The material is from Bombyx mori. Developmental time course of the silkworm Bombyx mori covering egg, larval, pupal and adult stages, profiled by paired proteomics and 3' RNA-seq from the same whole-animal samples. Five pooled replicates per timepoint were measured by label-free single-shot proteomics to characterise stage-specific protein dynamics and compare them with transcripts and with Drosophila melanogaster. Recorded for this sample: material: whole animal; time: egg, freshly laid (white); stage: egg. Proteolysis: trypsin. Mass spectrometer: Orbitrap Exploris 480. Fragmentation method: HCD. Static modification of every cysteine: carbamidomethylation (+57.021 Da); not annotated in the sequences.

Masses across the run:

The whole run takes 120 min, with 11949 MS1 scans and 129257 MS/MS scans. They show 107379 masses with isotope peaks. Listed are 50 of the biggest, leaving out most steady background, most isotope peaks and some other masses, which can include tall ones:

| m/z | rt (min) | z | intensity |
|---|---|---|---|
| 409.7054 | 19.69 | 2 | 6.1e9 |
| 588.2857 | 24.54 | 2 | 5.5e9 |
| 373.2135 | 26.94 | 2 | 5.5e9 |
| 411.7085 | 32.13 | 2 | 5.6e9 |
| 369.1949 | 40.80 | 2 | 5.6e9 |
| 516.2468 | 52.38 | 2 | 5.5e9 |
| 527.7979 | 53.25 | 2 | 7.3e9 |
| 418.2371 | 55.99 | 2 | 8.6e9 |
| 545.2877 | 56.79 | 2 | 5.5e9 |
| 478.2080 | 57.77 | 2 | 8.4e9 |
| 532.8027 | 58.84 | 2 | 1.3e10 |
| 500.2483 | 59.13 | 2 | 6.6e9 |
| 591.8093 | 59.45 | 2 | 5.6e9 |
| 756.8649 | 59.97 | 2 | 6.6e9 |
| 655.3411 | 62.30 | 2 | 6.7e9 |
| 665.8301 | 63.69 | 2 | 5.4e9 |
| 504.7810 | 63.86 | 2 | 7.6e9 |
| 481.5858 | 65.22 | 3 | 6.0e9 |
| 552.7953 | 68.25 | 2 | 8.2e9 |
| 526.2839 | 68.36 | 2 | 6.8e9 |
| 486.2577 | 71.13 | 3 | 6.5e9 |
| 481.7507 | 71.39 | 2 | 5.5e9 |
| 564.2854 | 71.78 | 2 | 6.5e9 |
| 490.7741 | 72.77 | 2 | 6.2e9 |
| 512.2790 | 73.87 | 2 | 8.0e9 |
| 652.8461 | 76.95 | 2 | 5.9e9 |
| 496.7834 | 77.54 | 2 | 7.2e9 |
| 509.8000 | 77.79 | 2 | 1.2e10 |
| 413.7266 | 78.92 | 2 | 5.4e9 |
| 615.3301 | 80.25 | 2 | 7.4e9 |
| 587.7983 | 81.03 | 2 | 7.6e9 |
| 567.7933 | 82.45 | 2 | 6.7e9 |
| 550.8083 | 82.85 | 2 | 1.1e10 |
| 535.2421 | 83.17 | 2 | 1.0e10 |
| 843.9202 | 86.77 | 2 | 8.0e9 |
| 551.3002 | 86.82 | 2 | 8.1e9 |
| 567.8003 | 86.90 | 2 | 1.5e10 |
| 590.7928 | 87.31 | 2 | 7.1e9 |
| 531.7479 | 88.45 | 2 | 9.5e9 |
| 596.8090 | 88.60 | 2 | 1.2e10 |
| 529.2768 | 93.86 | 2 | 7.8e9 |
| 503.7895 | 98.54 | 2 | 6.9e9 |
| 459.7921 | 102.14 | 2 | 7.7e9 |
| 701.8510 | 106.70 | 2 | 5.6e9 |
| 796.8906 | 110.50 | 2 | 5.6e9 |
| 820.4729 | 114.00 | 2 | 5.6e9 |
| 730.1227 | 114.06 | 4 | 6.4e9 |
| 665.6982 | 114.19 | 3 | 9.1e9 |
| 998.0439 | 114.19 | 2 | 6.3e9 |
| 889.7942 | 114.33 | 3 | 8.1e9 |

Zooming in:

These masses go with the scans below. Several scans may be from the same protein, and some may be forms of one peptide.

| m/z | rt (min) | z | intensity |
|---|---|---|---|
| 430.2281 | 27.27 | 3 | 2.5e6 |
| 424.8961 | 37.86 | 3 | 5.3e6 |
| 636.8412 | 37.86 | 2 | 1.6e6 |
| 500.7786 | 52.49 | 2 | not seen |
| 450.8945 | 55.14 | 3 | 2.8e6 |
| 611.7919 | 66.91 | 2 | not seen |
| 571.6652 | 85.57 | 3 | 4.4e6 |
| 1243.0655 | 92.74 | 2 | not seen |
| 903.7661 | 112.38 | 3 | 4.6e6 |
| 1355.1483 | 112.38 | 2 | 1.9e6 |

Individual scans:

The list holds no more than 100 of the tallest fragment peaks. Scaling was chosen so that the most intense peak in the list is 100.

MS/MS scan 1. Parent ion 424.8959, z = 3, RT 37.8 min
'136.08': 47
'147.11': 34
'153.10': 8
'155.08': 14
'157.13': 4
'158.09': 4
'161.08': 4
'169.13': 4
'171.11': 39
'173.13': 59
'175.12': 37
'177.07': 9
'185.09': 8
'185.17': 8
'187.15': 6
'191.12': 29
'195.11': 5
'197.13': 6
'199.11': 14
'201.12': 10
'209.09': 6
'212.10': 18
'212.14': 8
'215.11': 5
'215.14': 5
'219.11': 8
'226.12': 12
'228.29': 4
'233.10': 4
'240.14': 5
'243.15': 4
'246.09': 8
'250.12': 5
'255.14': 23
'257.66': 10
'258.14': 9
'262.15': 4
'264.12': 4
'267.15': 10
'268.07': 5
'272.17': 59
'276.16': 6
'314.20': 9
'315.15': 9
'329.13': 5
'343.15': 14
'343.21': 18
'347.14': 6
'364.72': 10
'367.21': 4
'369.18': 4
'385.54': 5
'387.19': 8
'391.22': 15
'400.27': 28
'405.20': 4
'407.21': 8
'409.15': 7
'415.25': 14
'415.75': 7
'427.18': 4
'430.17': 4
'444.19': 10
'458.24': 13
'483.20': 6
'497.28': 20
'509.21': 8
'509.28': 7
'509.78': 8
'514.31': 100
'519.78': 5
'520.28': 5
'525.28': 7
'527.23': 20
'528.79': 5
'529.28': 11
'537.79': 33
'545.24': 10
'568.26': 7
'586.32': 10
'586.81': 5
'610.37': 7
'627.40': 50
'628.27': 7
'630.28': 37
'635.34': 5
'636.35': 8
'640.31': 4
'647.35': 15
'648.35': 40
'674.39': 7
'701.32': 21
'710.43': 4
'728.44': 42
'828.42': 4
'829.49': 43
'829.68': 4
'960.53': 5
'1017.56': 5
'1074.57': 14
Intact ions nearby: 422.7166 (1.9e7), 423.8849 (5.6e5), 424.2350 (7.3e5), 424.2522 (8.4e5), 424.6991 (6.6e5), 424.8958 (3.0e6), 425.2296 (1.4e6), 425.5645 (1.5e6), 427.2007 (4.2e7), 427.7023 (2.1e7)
Fragment ions:
y4 514.31
y2 272.17
y5 627.40
y7 829.49
y6 728.44
a2 171.11
y1 175.12
y10++ 537.79
y3 400.27
y2-NH3 255.14
y4-NH3 497.28
b6-H2O 527.23
int PGG 212.10
y11+++ 391.22
b2 199.11
y7++ 415.25
int PG 155.08
y10 1074.57
y10-NH3++ 529.28
b6 545.24
b5 444.19
y4++ 257.66
y11++ 586.32
y6++ 364.72
y5++ 314.20
y9++ 13C 509.78
int GGM 246.09
y5-NH3 610.37
b7-H2O 628.27
y9++ 509.28
int TL-CO 187.15
int GGMT 347.14
int TL-H2O 197.13
y10-H2O++ 528.79
int TL 215.14
y8 960.53
y9 1017.56
y1-NH3 158.09
y6-H2O 710.43
int MT 233.10
int NK 243.15
Matches:
#1 TPGGMTTLNKPR | secure
From: Eukaryotic translation initiation factor 3 subunit D (eIF3-S7, Q0ZB77)

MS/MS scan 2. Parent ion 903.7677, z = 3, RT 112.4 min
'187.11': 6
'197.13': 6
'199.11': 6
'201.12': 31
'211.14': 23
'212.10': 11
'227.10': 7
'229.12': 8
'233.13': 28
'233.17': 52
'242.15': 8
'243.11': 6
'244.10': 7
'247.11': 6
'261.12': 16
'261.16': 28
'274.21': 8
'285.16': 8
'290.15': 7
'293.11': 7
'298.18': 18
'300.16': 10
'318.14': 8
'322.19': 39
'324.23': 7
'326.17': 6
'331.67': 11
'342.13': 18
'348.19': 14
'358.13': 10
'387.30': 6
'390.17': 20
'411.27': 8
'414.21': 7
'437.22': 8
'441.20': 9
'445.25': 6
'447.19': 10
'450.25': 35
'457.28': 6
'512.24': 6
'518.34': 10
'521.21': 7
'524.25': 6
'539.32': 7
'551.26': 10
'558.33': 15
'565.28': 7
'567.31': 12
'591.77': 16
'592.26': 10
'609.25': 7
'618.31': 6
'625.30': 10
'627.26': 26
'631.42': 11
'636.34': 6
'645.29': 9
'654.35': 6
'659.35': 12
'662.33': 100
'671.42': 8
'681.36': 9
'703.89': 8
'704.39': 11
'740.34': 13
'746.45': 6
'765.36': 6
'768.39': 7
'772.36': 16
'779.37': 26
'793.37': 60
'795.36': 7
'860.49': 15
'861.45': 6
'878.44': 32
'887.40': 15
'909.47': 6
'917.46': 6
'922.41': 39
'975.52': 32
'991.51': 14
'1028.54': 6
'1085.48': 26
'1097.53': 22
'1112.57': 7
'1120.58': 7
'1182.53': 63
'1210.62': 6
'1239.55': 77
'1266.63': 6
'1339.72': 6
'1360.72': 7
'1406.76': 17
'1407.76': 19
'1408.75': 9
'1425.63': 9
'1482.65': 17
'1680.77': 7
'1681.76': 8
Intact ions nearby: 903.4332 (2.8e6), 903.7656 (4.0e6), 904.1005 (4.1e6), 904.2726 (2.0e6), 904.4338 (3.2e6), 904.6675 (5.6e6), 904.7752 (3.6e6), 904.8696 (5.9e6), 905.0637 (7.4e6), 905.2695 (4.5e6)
Fragment ions:
y5 662.33
y10 1239.55
y9 1182.53
y6 793.37
a2 233.17
y7 922.41
y2 322.19
y3 450.25
int IS 201.12
b2 261.16
int PY-CO 233.13
y8 1085.48
int PI 211.14
int PYE 390.17
int ISP 298.18
y12 1482.65
y9++ 591.77
int PY 261.12
b5 558.33
b3 348.19
int PIIQD 567.31
int NP 212.10
y5++ 331.67
int QDN 358.13
int GPYE 447.19
int PIIQDN 681.36
y11 1425.63
int GPY 318.14
int IQ 242.15
int PII 324.23
int QD 244.10
int YE 293.11
y4 565.28
int PYEM 521.21
b4 445.25
int PT 199.11
b9 1028.54
b12-NH3 1266.63
Matches:
#1 FISPIIQDNPTGWGPYEMPDQFR as its M+1 isotope | secure
From: Eukaryotic translation initiation factor 3 subunit D (eIF3-S7, Q0ZB77)

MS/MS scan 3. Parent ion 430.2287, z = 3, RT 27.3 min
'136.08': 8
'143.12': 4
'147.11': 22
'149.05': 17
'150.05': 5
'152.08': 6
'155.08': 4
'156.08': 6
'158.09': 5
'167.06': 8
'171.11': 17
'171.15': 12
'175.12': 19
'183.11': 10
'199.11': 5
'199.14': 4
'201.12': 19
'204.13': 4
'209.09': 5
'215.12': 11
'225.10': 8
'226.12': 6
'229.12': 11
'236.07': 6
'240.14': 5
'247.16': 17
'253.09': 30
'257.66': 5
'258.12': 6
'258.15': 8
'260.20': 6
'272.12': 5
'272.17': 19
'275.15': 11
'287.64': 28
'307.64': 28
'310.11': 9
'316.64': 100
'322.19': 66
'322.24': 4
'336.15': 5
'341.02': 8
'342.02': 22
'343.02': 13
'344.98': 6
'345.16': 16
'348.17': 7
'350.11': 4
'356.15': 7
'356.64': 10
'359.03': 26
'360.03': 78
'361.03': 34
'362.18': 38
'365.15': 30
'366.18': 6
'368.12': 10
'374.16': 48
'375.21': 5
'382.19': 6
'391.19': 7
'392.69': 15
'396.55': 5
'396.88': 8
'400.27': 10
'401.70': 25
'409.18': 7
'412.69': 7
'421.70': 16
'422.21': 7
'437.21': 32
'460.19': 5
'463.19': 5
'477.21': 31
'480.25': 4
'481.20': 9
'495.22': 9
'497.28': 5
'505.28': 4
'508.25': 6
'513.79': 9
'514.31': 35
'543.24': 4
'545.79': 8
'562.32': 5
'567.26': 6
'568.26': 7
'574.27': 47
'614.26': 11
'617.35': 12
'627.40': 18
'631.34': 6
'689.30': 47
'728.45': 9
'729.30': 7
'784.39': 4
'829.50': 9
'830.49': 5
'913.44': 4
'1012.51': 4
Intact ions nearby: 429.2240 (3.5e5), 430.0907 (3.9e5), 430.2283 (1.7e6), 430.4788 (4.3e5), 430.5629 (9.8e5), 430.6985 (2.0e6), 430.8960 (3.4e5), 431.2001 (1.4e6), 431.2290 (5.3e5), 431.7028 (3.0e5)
Relative to scan 1, the neutral mass is about 16.00 Da heavier. Shared peaks include that scan's y1, y2, y3, y4, y4++, y5, y6 and y7. Shifted by that mass, divided by the ion's charge: that scan's b5 to 460.19, y10++ to 545.79, y11+++ to 396.55.
Fragment ions:
y4 514.31
y1 175.12
y2 272.17
y5 627.40
a2 171.11
y3 400.27
y6 728.45
y7 829.50
y10-CH4SO++ 513.79
y10++ 545.79
y1-NH3 158.09
b2 199.11
y11+++ 396.55
y4-NH3 497.28
b5 460.19
y4++ 257.66
y8-NH3++ 480.25
Matches:
#1 TPGGM(+15.99)TTLNKPR | probable
From: Eukaryotic translation initiation factor 3 subunit D (eIF3-S7, Q0ZB77)

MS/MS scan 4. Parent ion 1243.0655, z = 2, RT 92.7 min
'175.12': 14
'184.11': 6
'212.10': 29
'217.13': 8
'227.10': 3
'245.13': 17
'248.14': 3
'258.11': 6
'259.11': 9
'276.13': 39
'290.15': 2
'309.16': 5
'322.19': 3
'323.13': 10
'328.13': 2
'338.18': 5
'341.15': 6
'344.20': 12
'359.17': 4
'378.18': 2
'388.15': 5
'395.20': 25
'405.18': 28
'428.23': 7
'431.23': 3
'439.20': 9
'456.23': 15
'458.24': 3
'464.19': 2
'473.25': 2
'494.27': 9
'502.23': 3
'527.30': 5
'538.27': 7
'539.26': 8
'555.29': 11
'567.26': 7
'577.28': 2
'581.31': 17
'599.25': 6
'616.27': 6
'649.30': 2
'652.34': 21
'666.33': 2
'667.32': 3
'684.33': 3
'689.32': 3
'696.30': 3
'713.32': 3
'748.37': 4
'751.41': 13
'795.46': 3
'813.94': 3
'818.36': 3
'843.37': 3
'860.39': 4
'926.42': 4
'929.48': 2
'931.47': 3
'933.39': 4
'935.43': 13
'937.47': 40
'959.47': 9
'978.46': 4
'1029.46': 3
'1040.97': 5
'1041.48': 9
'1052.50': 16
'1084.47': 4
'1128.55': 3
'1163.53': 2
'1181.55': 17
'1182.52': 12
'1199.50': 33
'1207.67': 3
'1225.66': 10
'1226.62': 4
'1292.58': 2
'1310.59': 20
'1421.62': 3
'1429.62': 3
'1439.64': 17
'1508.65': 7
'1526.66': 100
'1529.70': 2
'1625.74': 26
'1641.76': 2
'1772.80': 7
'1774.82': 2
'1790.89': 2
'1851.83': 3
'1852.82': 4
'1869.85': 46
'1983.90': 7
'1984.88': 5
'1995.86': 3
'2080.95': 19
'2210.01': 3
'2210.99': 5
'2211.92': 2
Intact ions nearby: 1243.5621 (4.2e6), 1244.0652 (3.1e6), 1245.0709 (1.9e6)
Fragment ions:
y14 1526.66
y17 1869.85
y9 937.47
b2 276.13
int PN 212.10
b3 405.18
y15 1625.74
y3 395.20
y6 652.34
y12 1310.59
y19 2080.95
int PF 245.13
y5 581.31
y11 1181.55
y13 1439.64
y10 1052.50
int PNPF 456.23
y1 175.12
y7 751.41
y17++ 935.43
int PFV 344.20
int PNPFV 555.29
int EPN-H2O 323.13
b2-NH3 259.11
y19++ 13C 1041.48
b8 959.47
y4 494.27
int PF-CO 217.13
y16 1772.80
y14-H2O 1508.65
y18 1983.90
b5 616.27
int EPN 341.15
int QE 258.11
int PN-CO 184.11
b5-NH3 599.25
b3-NH3 388.15
int PNP 309.16
y19++ 1040.97
y2 338.18
y17-H2O++ 926.42
b7 860.39
int NPF 359.17
y17-NH3 1852.82
b6-NH3 696.30
b7-NH3 843.37
int EP 227.10
int PFVSEQ(+0.98) 689.32
b6 713.32
b4 502.23
a2 248.14
int PFVS 431.23
y13-H2O 1421.62
y20 2210.01
a8 931.47
b9-NH3 1029.46
y17-H2O 1851.83
int NPFV 458.24
y12-H2O 1292.58
y3-NH3 378.18
y11-H2O 1163.53
Matches:
#1 FQEPNPFVSEQ(+0.98)EDGEVASVGYR | secure
From: Eukaryotic translation initiation factor 3 subunit D (eIF3-S7, Q0ZB77)

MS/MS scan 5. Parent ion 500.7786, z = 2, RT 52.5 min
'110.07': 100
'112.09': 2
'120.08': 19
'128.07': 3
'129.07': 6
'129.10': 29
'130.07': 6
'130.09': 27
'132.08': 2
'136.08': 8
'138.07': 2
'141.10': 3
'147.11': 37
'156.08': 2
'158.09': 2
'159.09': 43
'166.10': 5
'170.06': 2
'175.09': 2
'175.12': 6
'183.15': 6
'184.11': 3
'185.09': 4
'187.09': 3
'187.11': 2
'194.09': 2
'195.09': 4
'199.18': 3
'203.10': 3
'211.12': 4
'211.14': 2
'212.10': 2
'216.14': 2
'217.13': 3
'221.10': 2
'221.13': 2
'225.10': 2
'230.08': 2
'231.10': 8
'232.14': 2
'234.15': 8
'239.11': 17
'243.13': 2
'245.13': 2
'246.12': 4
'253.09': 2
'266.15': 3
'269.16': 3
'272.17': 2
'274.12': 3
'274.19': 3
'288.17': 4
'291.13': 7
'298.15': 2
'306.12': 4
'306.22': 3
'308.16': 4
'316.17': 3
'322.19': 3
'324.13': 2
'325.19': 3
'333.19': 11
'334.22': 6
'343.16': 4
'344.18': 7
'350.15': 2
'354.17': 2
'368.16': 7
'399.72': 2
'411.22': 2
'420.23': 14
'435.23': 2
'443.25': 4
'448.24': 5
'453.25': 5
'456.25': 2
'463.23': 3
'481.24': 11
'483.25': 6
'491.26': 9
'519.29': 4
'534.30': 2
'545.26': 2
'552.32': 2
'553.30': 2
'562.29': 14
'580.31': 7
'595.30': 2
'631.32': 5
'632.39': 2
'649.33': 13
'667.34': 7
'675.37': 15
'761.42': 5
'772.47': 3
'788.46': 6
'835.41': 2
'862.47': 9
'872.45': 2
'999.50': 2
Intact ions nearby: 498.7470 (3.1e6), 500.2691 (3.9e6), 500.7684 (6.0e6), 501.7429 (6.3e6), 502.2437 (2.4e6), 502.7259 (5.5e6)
Fragment ions:
y1 147.11
y1-H2O 129.10
y1-NH3 130.09
y6 675.37
y5 562.29
b6-H2O 649.33
y2 234.15
b6 667.34
y7 788.46
y4 448.24
b3-NH3 308.16
y8++ 443.25
int LND 343.16
b3 325.19
a2 184.11
b2 212.10
b5 552.32
b2-H2O 194.09
b5-H2O 534.30
int PILND 553.30
y5-NH3 545.26
y2-H2O 216.14
int ILND 456.25
Matches:
#1 NPILNDVSK as its M+1 isotope | secure
From: Lipocalin/cytosolic fatty-acid binding domain-containing protein (101745319, A0A8R2AL07)

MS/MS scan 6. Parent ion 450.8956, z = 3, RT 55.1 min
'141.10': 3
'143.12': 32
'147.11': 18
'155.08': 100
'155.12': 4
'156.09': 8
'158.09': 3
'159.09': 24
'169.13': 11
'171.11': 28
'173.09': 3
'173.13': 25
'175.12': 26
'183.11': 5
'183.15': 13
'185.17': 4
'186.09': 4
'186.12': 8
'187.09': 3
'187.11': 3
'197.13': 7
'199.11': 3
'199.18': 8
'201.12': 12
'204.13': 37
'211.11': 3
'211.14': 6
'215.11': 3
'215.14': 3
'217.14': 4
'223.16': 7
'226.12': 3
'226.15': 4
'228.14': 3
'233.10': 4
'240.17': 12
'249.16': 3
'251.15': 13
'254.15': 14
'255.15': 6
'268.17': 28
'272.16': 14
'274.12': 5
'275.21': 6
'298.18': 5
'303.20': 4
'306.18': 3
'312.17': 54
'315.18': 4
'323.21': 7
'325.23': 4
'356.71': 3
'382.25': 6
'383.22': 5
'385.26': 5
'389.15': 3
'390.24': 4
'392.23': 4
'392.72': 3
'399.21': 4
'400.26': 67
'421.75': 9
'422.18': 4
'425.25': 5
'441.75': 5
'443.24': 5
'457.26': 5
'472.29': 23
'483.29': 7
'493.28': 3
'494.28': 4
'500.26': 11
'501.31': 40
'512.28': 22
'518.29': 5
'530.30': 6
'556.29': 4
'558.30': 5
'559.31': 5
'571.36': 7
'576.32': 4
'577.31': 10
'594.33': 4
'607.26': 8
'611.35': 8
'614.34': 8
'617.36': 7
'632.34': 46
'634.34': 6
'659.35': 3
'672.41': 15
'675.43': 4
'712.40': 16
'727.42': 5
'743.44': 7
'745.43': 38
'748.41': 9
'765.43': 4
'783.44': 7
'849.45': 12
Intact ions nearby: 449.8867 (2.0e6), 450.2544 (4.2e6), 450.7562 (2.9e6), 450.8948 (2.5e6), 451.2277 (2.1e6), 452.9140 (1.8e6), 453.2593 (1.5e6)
Fragment ions:
a2 173.13
immonium W 159.09
y1 147.11
y7 849.45
b2 201.12
y6 748.41
y5 617.36
y2 275.21
b2-H2O 183.11
y4 518.29
y3 390.24
y3-NH3++ 187.11
Matches:
#1 ISDWTMVQDKK | probable
From: Eukaryotic translation initiation factor 3 subunit D (eIF3-S7, Q0ZB77)
Likely co-fragmented peptide: GPLMTPVGK, charge 2, m/z 450.25; its peaks: b2 155.08, y2 204.13, b3 268.17, y3 303.20, b4 399.21, y4 400.26, y6 632.34, y7 745.43

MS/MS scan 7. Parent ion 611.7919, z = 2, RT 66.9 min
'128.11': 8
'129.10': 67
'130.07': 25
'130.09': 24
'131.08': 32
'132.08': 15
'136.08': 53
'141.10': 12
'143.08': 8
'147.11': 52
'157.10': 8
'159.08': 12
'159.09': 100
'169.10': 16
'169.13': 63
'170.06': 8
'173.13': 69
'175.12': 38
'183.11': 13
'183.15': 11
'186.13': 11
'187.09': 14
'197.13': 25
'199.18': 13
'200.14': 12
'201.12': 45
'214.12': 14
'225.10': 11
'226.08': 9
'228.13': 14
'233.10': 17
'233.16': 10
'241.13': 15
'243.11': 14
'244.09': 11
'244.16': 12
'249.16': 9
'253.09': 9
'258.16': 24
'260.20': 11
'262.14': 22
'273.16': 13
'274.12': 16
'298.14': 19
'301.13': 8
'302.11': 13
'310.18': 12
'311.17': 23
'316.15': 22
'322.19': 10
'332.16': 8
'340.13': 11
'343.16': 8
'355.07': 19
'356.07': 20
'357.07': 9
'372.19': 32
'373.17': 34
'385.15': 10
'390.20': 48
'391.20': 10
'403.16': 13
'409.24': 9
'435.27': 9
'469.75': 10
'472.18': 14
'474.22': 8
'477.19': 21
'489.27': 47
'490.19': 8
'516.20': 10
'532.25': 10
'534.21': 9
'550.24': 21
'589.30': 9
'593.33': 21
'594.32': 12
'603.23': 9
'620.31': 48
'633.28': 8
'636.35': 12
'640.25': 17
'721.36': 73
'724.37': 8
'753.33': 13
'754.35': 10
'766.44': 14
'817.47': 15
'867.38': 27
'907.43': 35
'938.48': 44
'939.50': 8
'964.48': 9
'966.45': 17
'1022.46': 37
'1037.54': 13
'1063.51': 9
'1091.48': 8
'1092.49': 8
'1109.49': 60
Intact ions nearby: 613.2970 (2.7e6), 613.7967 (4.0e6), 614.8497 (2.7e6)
Compared with scan 6, this peptide measures about 128.10 Da lighter. The peaks in common include that scan's b2 and y1. Moved by the same mass: scan 6's y3 to 262.14 (y2 here), y4 to 390.20 (y3 here), y5 to 489.27 (y4 here), y6 to 620.31 (y5 here), y7 to 721.36 (y6 here).
Fragment ions:
immonium W 159.09
y6 721.36
a2 173.13
y1-H2O 129.10
y9 1109.49
y1 147.11
y3 390.20
y5 620.31
y4 489.27
b2 201.12
y8 1022.46
y7 907.43
y3-NH3 373.17
y3-H2O 372.19
y1-NH3 130.09
b3 316.15
y2 262.14
b3-H2O 298.14
int DWT 403.16
b2-H2O 183.11
int DWT-H2O 385.15
int DWTM 534.21
y9-H2O 13C 1092.49
y9-H2O 1091.48
int SDWT 490.19
int TMV 332.16
int VQD 343.16
Matches:
#1 ISDWTMVQDK | secure
From: Eukaryotic translation initiation factor 3 subunit D (eIF3-S7, Q0ZB77)

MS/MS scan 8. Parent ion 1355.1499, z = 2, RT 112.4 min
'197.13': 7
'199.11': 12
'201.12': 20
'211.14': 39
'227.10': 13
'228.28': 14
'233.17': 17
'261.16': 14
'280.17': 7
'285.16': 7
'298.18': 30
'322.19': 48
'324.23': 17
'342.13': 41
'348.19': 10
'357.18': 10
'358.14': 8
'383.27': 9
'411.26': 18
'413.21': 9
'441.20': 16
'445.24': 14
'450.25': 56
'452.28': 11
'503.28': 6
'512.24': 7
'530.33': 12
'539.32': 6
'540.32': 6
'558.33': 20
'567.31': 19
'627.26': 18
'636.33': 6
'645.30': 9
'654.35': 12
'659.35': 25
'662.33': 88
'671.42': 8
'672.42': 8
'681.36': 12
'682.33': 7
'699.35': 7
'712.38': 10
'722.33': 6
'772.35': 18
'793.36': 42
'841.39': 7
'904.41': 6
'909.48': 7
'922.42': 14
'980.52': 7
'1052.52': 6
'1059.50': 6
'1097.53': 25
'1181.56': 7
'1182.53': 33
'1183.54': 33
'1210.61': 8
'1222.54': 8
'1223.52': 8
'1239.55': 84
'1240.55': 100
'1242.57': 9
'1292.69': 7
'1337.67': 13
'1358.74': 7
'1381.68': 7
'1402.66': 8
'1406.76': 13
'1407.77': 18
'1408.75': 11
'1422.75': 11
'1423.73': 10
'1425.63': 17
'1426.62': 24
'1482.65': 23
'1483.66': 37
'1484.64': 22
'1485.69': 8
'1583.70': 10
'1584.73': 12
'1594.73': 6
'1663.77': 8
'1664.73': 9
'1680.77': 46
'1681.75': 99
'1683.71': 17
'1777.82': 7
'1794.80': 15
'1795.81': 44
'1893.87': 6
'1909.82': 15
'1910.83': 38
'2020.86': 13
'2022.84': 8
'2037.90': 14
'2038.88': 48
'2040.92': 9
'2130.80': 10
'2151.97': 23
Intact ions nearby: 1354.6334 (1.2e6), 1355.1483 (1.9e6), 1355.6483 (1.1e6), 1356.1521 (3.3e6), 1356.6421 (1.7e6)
Fragment ions:
y10 13C 1240.55
y5 662.33
y10 1239.55
y3 450.25
y2 322.19
y14 1680.77
y15 13C 1795.81
y6 793.36
y16 13C 1910.83
y12 13C 1483.66
y9 13C 1183.54
y9 1182.53
int ISP 298.18
y11 13C 1426.62
y12 1482.65
b5 558.33
int ISPI 411.26
int PII 324.23
y11 1425.63
a2 233.17
y15 1794.80
y16 1909.82
y17 2037.90
b2 261.16
y7 922.42
b4 445.24
y17-NH3 2020.86
int PIIQDN 681.36
a5 530.33
b3 348.19
int IQD 357.18
y13 1583.70
y5-NH3 645.30
int QDN 358.14
b6 13C 672.42
b6 671.42
y10-NH3 1222.54
int ISP-H2O 280.17
b5-H2O 540.32
y7-H2O 904.41
Matches:
#1 FISPIIQDNPTGWGPYEMPDQFR as its M+1 isotope | probable
From: Eukaryotic translation initiation factor 3 subunit D (eIF3-S7, Q0ZB77)

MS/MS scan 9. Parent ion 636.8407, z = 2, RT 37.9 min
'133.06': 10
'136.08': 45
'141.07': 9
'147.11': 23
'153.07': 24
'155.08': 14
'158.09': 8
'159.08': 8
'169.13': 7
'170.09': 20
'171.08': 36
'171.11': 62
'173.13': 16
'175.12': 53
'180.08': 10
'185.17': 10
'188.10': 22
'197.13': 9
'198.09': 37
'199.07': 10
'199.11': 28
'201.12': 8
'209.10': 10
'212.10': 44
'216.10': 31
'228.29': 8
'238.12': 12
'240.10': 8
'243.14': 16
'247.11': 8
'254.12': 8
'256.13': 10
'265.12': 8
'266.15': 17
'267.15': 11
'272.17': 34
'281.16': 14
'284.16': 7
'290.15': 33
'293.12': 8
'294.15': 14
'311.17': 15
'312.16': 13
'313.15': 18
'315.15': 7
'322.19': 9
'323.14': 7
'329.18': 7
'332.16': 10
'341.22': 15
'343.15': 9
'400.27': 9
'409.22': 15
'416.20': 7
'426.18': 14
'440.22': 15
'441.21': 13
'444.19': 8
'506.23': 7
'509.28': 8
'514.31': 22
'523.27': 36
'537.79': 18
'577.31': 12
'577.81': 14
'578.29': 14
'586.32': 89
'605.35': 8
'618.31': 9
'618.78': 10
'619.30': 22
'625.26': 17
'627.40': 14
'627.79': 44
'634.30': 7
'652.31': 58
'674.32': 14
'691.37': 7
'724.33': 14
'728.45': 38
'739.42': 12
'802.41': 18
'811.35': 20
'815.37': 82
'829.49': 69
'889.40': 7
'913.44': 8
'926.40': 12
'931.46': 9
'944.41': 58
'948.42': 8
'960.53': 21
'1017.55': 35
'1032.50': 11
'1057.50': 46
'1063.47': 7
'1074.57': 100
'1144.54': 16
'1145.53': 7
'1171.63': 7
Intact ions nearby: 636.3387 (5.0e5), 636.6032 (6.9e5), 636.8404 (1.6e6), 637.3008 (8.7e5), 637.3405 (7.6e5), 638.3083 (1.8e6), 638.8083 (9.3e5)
The same neutral mass as scan 1, in a different charge state and at about the same time. Recurring here: scan 1's y6, y7, y8, y9, y9++, y10, y10++ and y11++.
Fragment ions:
y10 1074.57
y11++ 586.32
y7 829.49
a2 171.11
y1 175.12
int PGG 212.10
y6 728.45
y9 1017.55
y2 272.17
b2 199.11
y4 514.31
y8 960.53
y10++ 537.79
b4 313.15
b5-H2O 426.18
y11-NH3++ 577.81
y5 627.40
y11-H2O++ 577.31
b3-H2O 238.12
b3 256.13
int PGGM 343.15
y3 400.27
y9++ 509.28
b5 444.19
y1-NH3 158.09
y11 1171.63
a5 416.20
Matches:
#1 TPGGMTTLNKPR | secure
From: Eukaryotic translation initiation factor 3 subunit D (eIF3-S7, Q0ZB77)
Likely co-fragmented peptide: LGTGTDGENDHSVYGDDR, charge 3, m/z 636.61; its peaks: y2 290.15, b4 329.18, y5 625.26, y6 724.33, y8 948.42

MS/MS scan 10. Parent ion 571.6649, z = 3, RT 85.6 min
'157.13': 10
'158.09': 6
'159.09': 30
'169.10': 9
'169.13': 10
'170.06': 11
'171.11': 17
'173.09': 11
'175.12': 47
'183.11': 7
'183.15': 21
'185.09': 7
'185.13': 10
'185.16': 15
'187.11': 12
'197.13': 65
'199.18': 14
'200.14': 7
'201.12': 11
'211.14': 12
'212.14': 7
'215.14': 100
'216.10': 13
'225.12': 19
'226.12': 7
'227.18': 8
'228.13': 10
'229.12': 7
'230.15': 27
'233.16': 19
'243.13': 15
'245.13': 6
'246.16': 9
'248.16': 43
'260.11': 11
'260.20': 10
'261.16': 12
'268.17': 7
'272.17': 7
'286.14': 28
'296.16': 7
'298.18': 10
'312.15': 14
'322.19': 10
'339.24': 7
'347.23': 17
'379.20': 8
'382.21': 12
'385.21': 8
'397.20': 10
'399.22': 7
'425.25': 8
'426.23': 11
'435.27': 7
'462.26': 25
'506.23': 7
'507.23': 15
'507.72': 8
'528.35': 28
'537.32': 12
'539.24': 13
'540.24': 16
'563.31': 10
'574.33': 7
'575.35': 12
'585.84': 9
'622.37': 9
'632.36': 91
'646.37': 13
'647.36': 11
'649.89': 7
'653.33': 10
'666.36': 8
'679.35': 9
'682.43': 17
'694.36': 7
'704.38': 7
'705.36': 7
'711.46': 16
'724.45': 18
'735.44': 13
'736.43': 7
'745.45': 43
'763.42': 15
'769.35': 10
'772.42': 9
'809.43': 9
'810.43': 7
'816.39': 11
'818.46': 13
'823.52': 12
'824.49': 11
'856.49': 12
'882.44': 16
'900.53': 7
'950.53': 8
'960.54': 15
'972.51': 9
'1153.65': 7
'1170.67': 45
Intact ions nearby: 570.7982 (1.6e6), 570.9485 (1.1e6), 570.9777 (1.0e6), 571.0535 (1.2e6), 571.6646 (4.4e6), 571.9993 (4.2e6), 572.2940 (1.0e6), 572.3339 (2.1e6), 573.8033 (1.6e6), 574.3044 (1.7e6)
Fragment ions:
a2 215.14
y6 632.36
y11 1170.67
y7 745.45
y2 248.16
int GID 286.14
y2-H2O 230.15
y4 462.26
b2-H2O 225.12
y3 347.23
y9 960.54
b2 243.13
b7-H2O 735.44
y10++ 537.32
y5 575.35
y8-NH3 856.49
b4-H2O 397.20
int PLS 298.18
y11++ 585.84
b9-H2O 950.53
int GIDV 385.21
int LGID 399.22
b3-H2O 296.16
y11-NH3 1153.65
y12++ 649.89
b7-NH3 736.43
int KPL 339.24
Matches:
#1 ELATKPLSQLGIDVTK | secure
From: Lipocalin/cytosolic fatty-acid binding domain-containing protein (101745319, A0A8R2AL07)

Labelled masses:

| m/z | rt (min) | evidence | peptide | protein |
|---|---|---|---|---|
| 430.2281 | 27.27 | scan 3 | TPGGM(+15.99)TTLNKPR | eIF3-S7 |
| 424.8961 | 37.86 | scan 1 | TPGGMTTLNKPR | eIF3-S7 |
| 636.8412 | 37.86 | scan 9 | TPGGMTTLNKPR | eIF3-S7 |
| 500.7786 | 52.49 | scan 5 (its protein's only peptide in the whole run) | NPILNDVSK as its M+1 isotope | Lipocalin/cytosolic fatty-acid binding domain-containing protein (A0A8R2AL07) (rests on one peptide) |
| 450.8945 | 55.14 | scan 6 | ISDWTMVQDKK | eIF3-S7 |
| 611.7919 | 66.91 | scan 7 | ISDWTMVQDK | eIF3-S7 |
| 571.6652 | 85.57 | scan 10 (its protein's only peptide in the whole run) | ELATKPLSQLGIDVTK | Lipocalin/cytosolic fatty-acid binding domain-containing protein (A0A8R2AL07) (rests on one peptide) |
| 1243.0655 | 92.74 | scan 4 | FQEPNPFVSEQ(+0.98)EDGEVASVGYR | eIF3-S7 |
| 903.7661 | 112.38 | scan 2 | FISPIIQDNPTGWGPYEMPDQFR as its M+1 isotope | eIF3-S7 |
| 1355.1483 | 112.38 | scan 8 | FISPIIQDNPTGWGPYEMPDQFR as its M+1 isotope | eIF3-S7 |

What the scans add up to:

- Scans 1, 2, 3, 4, 6, 7, 8 and 9: 5 peptides of Eukaryotic translation initiation factor 3 subunit D (eIF3-S7, Q0ZB77). These scans cover residues 14-36, 52-62, 121-132 and 331-352 of its 549 residues.
- Scans 5 and 10: 2 peptides of Lipocalin/cytosolic fatty-acid binding domain-containing protein (101745319, A0A8R2AL07). These scans cover residues 159-183 of its 213 residues.